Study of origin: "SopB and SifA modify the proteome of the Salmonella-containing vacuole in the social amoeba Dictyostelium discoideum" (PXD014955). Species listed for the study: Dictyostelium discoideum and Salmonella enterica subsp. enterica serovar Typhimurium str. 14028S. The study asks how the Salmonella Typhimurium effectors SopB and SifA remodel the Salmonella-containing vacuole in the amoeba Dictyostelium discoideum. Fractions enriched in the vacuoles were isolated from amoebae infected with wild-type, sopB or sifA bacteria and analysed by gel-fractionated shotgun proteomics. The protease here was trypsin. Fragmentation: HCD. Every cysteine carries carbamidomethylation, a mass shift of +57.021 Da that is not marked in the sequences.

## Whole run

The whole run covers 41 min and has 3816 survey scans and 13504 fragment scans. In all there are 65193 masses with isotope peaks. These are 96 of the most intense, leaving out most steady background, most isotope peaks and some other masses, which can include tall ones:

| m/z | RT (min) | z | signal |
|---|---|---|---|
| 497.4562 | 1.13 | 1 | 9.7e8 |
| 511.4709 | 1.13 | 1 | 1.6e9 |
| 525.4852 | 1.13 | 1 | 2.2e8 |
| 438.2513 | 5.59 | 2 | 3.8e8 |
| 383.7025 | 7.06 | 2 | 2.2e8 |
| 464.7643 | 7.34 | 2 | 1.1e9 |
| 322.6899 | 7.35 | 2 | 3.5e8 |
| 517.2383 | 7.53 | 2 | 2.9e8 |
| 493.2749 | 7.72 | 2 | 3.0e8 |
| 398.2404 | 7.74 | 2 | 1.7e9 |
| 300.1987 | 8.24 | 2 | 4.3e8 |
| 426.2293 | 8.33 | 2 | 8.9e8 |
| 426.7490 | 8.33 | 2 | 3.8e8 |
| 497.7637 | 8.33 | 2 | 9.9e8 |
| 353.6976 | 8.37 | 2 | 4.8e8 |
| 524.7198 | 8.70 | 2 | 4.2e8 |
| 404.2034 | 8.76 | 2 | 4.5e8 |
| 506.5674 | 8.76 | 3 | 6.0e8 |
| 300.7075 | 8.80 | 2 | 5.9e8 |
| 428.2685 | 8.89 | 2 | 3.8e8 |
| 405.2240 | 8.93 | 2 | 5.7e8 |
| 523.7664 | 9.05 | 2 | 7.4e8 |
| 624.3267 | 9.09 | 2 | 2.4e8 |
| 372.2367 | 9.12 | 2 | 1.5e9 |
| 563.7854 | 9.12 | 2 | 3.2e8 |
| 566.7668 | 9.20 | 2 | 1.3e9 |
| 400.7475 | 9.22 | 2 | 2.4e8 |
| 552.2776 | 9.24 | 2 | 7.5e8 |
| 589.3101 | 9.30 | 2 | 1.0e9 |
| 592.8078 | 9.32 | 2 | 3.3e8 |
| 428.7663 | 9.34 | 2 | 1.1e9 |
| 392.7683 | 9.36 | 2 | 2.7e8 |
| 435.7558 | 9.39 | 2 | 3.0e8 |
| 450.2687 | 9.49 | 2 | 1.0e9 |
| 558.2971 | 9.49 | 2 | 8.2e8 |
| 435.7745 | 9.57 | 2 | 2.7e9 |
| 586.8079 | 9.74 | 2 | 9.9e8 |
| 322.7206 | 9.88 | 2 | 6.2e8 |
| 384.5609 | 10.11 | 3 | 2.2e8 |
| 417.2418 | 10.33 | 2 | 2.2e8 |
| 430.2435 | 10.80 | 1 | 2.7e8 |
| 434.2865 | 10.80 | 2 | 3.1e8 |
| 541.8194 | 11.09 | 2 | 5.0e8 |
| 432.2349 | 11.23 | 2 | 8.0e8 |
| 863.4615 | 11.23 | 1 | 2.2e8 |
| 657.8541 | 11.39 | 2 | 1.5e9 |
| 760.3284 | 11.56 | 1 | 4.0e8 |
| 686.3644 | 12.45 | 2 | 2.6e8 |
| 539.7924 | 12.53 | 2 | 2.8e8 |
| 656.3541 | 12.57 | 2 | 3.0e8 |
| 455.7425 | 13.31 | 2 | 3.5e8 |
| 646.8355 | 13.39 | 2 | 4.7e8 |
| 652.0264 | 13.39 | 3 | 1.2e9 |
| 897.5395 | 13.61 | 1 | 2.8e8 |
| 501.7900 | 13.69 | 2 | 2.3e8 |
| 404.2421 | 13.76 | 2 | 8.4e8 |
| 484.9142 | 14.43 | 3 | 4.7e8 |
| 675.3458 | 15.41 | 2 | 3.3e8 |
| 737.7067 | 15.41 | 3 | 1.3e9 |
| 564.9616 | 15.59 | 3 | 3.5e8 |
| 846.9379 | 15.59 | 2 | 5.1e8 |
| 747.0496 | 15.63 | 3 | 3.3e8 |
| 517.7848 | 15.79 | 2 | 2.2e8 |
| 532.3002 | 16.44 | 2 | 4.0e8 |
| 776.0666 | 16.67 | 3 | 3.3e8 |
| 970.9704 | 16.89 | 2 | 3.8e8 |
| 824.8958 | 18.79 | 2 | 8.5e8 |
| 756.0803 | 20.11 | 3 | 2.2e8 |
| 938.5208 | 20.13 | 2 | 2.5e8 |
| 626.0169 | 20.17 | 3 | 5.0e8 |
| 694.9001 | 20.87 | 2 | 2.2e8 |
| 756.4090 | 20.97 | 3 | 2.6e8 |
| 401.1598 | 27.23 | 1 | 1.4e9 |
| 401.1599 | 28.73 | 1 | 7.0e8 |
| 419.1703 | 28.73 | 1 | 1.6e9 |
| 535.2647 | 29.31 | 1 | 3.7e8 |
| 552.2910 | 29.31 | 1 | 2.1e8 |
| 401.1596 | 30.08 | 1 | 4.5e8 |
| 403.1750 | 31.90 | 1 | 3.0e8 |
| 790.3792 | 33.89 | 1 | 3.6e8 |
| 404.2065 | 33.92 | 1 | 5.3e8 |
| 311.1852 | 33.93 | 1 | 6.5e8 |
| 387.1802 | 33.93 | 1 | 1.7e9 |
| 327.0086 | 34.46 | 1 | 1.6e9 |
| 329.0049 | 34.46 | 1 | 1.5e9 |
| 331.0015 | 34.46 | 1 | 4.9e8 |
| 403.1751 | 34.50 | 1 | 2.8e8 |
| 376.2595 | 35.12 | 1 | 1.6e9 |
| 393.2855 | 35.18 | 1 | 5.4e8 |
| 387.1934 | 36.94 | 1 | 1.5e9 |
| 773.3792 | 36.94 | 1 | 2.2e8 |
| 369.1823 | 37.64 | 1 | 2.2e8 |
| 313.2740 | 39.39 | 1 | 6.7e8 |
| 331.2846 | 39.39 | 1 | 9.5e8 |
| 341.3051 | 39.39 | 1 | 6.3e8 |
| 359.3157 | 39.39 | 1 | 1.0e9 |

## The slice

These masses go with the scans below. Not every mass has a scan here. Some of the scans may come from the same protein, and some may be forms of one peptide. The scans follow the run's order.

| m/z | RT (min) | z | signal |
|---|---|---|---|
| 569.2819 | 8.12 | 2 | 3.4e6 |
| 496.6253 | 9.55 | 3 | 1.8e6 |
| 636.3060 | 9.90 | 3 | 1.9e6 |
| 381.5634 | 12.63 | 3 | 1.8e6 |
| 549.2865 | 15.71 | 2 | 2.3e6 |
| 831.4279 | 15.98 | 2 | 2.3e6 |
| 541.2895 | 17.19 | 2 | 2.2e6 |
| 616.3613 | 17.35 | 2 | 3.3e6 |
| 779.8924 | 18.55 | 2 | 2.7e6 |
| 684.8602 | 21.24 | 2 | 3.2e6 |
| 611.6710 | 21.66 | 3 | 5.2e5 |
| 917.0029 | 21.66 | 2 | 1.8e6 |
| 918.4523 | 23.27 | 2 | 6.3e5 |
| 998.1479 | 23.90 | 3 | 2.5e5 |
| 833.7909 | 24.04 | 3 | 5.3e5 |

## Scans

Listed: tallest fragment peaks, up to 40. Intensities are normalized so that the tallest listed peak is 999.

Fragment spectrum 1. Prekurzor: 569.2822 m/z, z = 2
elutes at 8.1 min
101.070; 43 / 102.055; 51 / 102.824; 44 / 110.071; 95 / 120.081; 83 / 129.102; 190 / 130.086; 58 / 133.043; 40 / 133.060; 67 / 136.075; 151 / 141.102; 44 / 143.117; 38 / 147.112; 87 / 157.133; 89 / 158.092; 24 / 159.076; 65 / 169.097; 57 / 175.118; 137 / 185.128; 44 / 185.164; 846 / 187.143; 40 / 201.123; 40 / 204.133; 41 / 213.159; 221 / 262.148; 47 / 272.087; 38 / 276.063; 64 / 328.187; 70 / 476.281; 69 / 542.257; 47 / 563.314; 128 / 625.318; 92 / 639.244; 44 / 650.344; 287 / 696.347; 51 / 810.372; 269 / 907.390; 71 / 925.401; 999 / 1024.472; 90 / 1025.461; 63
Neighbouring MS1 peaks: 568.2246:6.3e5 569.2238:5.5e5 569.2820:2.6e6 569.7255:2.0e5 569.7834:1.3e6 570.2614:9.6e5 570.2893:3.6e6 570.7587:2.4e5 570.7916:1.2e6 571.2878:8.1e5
Putative peptide: LVDCSSTLSR (0.99)
From: Obg-like ATPase 1 (DDB_G0268758, Q55ET7)
Interpreted peaks: 925.401 y8; 185.164 a2; 650.344 y6; 810.372 y7; 213.159 b2; 175.118 y1; 563.314 y5; 1024.472 y9; 907.390 y8-H2O; 328.187 b3; 476.281 y4; 276.063 internal DC; 262.148 y2; 133.043 immonium C(cam); 201.123 internal LS; 158.092 y1-NH3

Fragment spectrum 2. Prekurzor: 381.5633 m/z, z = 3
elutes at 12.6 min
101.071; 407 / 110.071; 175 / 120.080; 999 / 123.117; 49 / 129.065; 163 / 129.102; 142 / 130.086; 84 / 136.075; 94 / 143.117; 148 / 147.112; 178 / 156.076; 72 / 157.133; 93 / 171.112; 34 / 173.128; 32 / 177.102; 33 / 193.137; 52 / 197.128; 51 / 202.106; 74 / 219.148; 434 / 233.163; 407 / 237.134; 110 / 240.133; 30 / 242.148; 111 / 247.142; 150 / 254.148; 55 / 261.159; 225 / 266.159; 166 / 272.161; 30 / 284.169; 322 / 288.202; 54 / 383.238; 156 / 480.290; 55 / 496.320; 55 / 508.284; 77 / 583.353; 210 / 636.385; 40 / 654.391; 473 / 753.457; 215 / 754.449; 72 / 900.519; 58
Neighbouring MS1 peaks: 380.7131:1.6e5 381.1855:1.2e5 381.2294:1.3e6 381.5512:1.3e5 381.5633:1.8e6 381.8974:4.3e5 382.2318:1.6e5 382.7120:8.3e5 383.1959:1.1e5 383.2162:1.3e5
Putative peptide: GALFVASIVHK picked at isotope +1 (0.99)
From: CMP/dCMP deaminase, zinc-binding domain-containing protein (DDB_G0288019, Q54JJ1)
Interpreted peaks: 120.080 immonium F; 654.391 y6; 219.148 internal FV-CO; 101.071 a2; 233.163 internal LF-CO; 284.169 y2; 261.159 internal LF; 753.457 y7; 583.353 y5; 147.112 y1; 110.071 immonium H; 266.159 y2-H2O; 129.065 b2; 383.238 y3; 247.142 internal FV; 143.117 internal VA-CO; 129.102 y1-H2O; 242.148 b3; 237.134 internal VH; 130.086 y1-NH3; 900.519 y8; 496.320 y4; 254.148 internal ASI-H2O; 636.385 y6-H2O; 171.112 internal VA; 272.161 internal ASI

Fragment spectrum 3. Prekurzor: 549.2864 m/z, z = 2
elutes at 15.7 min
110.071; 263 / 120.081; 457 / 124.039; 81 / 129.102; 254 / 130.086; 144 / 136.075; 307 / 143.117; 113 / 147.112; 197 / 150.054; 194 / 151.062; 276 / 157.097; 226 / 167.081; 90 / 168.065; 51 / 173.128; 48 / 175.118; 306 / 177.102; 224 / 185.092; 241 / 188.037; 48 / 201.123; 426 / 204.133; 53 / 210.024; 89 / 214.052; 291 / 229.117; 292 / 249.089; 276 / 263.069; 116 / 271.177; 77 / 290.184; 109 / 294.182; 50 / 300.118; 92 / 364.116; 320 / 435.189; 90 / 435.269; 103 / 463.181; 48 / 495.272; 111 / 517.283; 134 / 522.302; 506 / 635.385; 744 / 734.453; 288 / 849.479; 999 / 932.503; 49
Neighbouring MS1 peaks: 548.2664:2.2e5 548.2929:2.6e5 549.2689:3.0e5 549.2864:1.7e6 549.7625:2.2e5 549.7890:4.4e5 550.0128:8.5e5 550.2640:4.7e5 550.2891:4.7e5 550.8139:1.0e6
Putative peptide: TM(+15.99)DVISFLR (0.99)
From: Probable tyrosine--tRNA ligase, mitochondrial (mtyrS, Q54WD9)
Interpreted peaks: 849.479 y7; 635.385 y5; 522.302 y4; 120.081 immonium F; 201.123 internal IS; 364.116 b3; 175.118 y1; 734.453 y6; 249.089 b2; 185.092 b2-CH4SO; 517.283 precursor-CH4SO^2; 263.069 internal M(+15.99)D; 435.269 y3; 300.118 b3-CH4SO; 435.189 a4; 271.177 y2-NH3; 173.128 internal IS-CO; 463.181 b4

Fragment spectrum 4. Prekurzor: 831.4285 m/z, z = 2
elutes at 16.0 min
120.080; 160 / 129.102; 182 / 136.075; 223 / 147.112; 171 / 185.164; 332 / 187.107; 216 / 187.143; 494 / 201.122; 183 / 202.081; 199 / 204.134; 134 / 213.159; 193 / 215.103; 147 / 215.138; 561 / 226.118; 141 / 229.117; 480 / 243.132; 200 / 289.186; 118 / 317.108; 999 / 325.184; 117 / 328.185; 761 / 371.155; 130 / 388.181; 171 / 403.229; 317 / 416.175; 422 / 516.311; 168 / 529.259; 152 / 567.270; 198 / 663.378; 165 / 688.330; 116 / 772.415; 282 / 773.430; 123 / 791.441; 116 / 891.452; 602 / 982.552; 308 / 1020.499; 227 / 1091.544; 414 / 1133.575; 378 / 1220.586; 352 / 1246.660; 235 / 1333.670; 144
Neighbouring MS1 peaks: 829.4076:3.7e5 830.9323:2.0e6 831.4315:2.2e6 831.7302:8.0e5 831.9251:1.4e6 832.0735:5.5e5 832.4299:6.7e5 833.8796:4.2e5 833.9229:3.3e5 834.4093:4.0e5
Putative peptide: SNDVIIEPQVFTDGK (0.90)
From: Uncharacterized protein (DDB_G0276573, Q551I4)
Interpreted peaks: 317.108 b3; 328.185 internal DVI; 891.452 y8; 416.175 b4; 1133.575 y10; 1246.660 y11; 1020.499 y9; 187.107 y2-NH3; 202.081 b2; 567.270 y5; 129.102 y1-H2O; 388.181 a4; 147.112 y1; 120.080 immonium F; 529.259 b5; 204.134 y2; 325.184 internal PQV; 688.330 internal PQVFTD

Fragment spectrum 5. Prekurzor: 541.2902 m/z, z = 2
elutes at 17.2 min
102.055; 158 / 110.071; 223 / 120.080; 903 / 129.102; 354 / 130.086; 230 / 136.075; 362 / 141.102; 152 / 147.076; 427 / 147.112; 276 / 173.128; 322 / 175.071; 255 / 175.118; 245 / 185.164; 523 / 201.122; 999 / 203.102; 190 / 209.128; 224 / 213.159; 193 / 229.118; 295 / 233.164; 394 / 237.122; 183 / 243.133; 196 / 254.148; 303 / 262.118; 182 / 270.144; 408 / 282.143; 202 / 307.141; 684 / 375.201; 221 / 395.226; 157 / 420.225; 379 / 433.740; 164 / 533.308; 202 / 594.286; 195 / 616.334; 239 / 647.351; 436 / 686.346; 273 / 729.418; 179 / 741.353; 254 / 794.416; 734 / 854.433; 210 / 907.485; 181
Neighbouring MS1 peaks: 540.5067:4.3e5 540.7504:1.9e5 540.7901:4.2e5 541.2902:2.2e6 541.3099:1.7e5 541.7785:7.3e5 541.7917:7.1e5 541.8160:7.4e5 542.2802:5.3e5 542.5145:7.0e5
Putative peptide: SSLFNLLCK (0.99)
From: Obg-like ATPase 1 (DDB_G0268758, Q55ET7)
Interpreted peaks: 120.080 immonium F; 794.416 y6; 307.141 y2; 647.351 y5; 147.076 a2; 270.144 b3-H2O; 420.225 y3; 129.102 y1-H2O; 147.112 y1; 175.071 b2; 130.086 y1-NH3; 375.201 internal LFN; 533.308 y4

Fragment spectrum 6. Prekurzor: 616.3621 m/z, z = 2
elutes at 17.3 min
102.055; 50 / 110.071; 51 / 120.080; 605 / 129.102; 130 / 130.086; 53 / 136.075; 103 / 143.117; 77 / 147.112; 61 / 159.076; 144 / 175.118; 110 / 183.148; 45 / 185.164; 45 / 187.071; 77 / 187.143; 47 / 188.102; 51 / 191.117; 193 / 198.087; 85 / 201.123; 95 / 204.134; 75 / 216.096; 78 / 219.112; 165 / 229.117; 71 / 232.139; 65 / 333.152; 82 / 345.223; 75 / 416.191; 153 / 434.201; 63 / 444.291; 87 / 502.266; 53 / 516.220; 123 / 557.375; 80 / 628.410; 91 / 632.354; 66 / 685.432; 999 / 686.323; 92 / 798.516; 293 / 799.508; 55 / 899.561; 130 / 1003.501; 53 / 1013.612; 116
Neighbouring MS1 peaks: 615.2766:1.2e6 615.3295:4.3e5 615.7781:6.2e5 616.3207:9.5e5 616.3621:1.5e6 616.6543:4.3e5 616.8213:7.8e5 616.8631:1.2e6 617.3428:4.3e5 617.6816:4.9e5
Putative peptide: FANTIGALVLGR (0.99)
From: Acyl-coenzyme A oxidase (DDB_G0277477, Q8MMS1)
Interpreted peaks: 685.432 y7; 120.080 immonium F; 798.516 y8; 191.117 a2; 219.112 b2; 416.191 b4-H2O; 899.561 y9; 1013.612 y10; 175.118 y1; 628.410 y6; 444.291 y4; 198.087 internal NT-H2O; 333.152 b3; 557.375 y5; 216.096 internal NT; 345.223 y3; 232.139 y2; 434.201 b4; 188.102 internal NT-CO

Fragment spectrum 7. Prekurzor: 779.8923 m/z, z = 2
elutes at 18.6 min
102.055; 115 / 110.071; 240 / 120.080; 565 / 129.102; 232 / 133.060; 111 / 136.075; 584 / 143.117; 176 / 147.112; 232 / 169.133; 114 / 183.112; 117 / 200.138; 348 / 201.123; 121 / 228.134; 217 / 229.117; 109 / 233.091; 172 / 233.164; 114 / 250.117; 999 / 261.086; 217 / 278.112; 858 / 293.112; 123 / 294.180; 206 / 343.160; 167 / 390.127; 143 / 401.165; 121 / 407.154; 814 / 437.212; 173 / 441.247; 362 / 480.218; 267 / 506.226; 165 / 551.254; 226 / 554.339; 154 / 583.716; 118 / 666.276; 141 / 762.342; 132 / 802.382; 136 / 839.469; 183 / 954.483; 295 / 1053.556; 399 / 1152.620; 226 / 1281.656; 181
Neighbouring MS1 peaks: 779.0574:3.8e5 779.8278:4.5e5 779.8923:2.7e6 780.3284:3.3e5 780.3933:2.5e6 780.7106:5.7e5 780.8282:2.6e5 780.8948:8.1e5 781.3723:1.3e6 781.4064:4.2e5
Putative peptide: NYEVVDGDIIFFK (0.99)
From: Obg-like ATPase 1 (DDB_G0268758, Q55ET7)
Interpreted peaks: 250.117 a2; 278.112 b2; 407.154 b3; 136.075 immonium Y; 120.080 immonium F; 1053.556 y9; 441.247 y3; 954.483 y8; 129.102 y1-H2O; 147.112 y1; 1152.620 y10; 261.086 b2-NH3; 294.180 y2; 839.469 y7; 1281.656 y11; 506.226 b4; 554.339 y4; 390.127 b3-NH3; 293.112 internal YE; 201.123 internal EV-CO; 401.165 internal DGDI; 102.055 immonium E; 229.117 internal EV

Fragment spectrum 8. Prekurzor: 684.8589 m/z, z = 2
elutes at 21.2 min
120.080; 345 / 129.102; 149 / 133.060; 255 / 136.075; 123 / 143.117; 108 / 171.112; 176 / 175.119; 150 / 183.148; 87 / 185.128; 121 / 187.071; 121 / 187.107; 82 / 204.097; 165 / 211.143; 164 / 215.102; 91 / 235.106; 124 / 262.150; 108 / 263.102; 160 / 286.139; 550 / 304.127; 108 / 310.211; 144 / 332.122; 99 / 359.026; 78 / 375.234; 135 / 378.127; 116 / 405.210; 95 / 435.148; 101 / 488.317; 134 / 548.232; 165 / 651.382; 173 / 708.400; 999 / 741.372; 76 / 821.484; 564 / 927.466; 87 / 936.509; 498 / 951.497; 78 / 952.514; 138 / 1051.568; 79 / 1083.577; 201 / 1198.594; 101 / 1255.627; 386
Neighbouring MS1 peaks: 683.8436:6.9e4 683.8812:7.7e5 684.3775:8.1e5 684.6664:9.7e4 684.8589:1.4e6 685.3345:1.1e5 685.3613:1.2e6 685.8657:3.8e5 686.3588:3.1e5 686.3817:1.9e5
Putative peptide: IGDFDIGYLLSR (0.99)
From: Probable tyrosine--tRNA ligase, mitochondrial (mtyrS, Q54WD9)
Interpreted peaks: 708.400 y6; 821.484 y7; 286.139 b3; 936.509 y8; 1255.627 y11; 120.080 immonium F; 1083.577 y9; 171.112 b2; 651.382 y5; 548.232 b5; 263.102 internal DF; 175.119 y1; 375.234 y3; 488.317 y4; 235.106 internal DF-CO; 136.075 immonium Y; 378.127 internal DFD; 143.117 a2; 262.150 y2; 1198.594 y10; 435.148 internal GDFD

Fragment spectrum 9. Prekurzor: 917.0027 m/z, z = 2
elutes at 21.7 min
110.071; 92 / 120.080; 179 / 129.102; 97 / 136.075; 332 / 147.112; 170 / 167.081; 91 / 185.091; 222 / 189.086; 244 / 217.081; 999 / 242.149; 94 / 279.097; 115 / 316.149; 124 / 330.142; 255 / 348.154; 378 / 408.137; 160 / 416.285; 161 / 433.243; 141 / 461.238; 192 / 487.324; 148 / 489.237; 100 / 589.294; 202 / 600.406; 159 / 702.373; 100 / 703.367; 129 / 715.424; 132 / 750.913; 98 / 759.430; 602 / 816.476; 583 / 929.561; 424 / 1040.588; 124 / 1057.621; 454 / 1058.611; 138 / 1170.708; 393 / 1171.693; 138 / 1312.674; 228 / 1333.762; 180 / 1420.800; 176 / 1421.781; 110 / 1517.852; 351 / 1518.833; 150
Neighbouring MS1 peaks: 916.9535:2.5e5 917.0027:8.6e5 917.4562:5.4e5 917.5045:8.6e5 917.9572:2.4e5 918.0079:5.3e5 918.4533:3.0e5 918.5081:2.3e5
Putative peptide: SEVPSYLQITDIAGLVK (0.99)
From: Obg-like ATPase 1 (DDB_G0268758, Q55ET7)
Interpreted peaks: 217.081 b2; 759.430 y14^2; 816.476 y8; 1057.621 y10; 929.561 y9; 1170.708 y11; 348.154 internal PSY; 1517.852 y14; 136.075 immonium Y; 330.142 internal PSY-H2O; 189.086 a2; 185.091 internal PS; 589.294 internal PSYLQ; 461.238 internal PSYL; 1333.762 y12; 1420.800 y13; 147.112 y1; 416.285 y4; 600.406 y6; 487.324 y5; 316.149 b3; 1040.588 y10-NH3; 750.913 y14-NH3^2; 129.102 y1-H2O; 242.149 internal LQ; 167.081 internal PS-H2O

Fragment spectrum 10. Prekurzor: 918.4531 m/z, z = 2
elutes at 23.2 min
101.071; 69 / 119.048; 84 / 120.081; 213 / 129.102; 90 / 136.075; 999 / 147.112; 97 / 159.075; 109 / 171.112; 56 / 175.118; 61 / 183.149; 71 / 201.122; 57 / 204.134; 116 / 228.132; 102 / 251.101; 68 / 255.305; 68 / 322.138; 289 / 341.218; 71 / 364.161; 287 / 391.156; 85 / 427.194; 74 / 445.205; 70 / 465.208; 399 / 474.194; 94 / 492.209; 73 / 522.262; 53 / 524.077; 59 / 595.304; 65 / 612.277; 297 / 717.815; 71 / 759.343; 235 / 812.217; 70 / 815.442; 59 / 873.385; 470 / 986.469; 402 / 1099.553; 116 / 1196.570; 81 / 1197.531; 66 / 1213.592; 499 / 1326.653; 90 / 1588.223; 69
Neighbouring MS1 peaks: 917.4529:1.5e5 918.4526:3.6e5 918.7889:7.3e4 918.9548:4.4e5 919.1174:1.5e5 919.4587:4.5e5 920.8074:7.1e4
Putative peptide: TGYSTLNLINFFTCGK (0.99)
From: Obg-like ATPase 1 (DDB_G0268758, Q55ET7)
Interpreted peaks: 136.075 immonium Y; 1213.592 y10; 873.385 y7; 986.469 y8; 465.208 y4; 612.277 y5; 322.138 b3; 364.161 y3; 759.343 y6; 120.081 immonium F; 1099.553 y9; 204.134 y2; 159.075 b2; 228.132 internal LN; 147.112 y1; 129.102 y1-H2O; 391.156 b4-H2O; 1196.570 y10-NH3; 492.209 b5-H2O; 341.218 internal LNL; 251.101 internal YS

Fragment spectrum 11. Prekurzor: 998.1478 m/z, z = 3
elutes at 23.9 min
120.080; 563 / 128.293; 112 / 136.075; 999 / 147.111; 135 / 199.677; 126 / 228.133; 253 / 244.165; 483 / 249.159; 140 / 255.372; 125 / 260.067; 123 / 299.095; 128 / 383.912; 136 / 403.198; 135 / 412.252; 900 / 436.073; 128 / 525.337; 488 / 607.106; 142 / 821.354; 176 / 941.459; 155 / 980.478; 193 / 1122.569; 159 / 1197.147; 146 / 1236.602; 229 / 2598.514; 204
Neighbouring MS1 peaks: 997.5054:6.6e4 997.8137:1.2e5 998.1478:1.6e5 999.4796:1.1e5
Putative peptide: EGNEM(+15.99)TIQNFYINAINGYVYDLPAPK picked at isotope +2 (0.60)
From: Uncharacterized protein (DDB_G0276573, Q551I4), if the peptide is right
Interpreted peaks: 136.075 immonium Y; 412.252 y4; 120.080 immonium F; 525.337 y5; 244.165 y2; 228.133 internal IN; 1236.602 y11; 1122.569 y10; 147.111 y1

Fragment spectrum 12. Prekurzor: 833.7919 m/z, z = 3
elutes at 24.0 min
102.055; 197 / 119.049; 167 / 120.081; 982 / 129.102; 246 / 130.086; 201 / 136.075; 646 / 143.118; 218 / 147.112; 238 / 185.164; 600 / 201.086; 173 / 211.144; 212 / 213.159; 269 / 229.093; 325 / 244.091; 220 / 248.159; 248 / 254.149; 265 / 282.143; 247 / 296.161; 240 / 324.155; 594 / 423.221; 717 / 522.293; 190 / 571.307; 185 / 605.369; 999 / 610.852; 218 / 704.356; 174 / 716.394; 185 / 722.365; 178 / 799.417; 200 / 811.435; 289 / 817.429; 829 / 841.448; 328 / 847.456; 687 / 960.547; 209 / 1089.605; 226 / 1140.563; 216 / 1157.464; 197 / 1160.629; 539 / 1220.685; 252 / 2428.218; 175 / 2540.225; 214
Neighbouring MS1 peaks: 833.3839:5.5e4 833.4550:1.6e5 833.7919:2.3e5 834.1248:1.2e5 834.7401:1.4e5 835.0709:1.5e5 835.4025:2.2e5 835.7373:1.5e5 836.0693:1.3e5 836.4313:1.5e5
Putative peptide: VLAESGLFPPEVVAEINQPFLTK picked at isotope +1 (0.90)
From: Uncharacterized protein (DDB_G0280801, Q54UV0)
Interpreted peaks: 605.369 y5; 120.081 immonium F; 817.429 b8; 423.221 internal PPEV; 847.456 y7; 185.164 a2; 324.155 internal PPE; 1160.629 y10; 841.448 y15^2; 213.159 b2; 248.159 y2; 129.102 y1-H2O; 147.112 y1; 1089.605 y9; 960.547 y8; 130.086 y1-NH3; 102.055 immonium E; 522.293 internal PPEVV; 716.394 y6-NH3; 201.086 internal AE

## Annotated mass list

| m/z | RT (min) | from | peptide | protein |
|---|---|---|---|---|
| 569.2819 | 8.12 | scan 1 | LVDCSSTLSR | Obg-like ATPase 1 (Q55ET7) |
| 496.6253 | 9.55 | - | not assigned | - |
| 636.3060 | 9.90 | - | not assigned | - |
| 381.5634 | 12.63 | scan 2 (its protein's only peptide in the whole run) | GALFVASIVHK picked at isotope +1 | CMP/dCMP deaminase, zinc-binding domain-containing protein (Q54JJ1) (rests on one peptide) |
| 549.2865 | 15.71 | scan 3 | TM(+15.99)DVISFLR | mtyrS |
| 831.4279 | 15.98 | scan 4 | SNDVIIEPQVFTDGK | Uncharacterized protein (Q551I4) |
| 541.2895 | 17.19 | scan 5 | SSLFNLLCK | Obg-like ATPase 1 (Q55ET7) |
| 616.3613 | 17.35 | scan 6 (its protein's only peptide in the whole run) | FANTIGALVLGR | Acyl-coenzyme A oxidase (Q8MMS1) (rests on one peptide) |
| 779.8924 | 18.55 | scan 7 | NYEVVDGDIIFFK | Obg-like ATPase 1 (Q55ET7) |
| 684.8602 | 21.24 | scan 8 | IGDFDIGYLLSR | mtyrS |
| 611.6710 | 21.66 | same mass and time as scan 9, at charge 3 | SEVPSYLQITDIAGLVK | Obg-like ATPase 1 (Q55ET7) |
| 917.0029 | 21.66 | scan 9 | SEVPSYLQITDIAGLVK | Obg-like ATPase 1 (Q55ET7) |
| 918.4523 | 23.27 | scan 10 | TGYSTLNLINFFTCGK | Obg-like ATPase 1 (Q55ET7) |
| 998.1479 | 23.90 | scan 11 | EGNEM(+15.99)TIQNFYINAINGYVYDLPAPK picked at isotope +2 (uncertain) | Uncharacterized protein (Q551I4), if the peptide is right |
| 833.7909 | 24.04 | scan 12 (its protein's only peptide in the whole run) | VLAESGLFPPEVVAEINQPFLTK picked at isotope +1 | Uncharacterized protein (Q54UV0) (rests on one peptide) |

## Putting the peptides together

- Scans 1, 5, 7, 9 and 10: 5 peptides of Obg-like ATPase 1 (DDB_G0268758, Q55ET7). These scans cover residues 8-17, 35-43, 81-97, 296-311 and 372-384 of its 393 residues.
- Scans 3 and 8: 2 peptides of Probable tyrosine--tRNA ligase, mitochondrial (mtyrS, Q54WD9). These scans cover residues 175-183 and 388-399 of its 482 residues.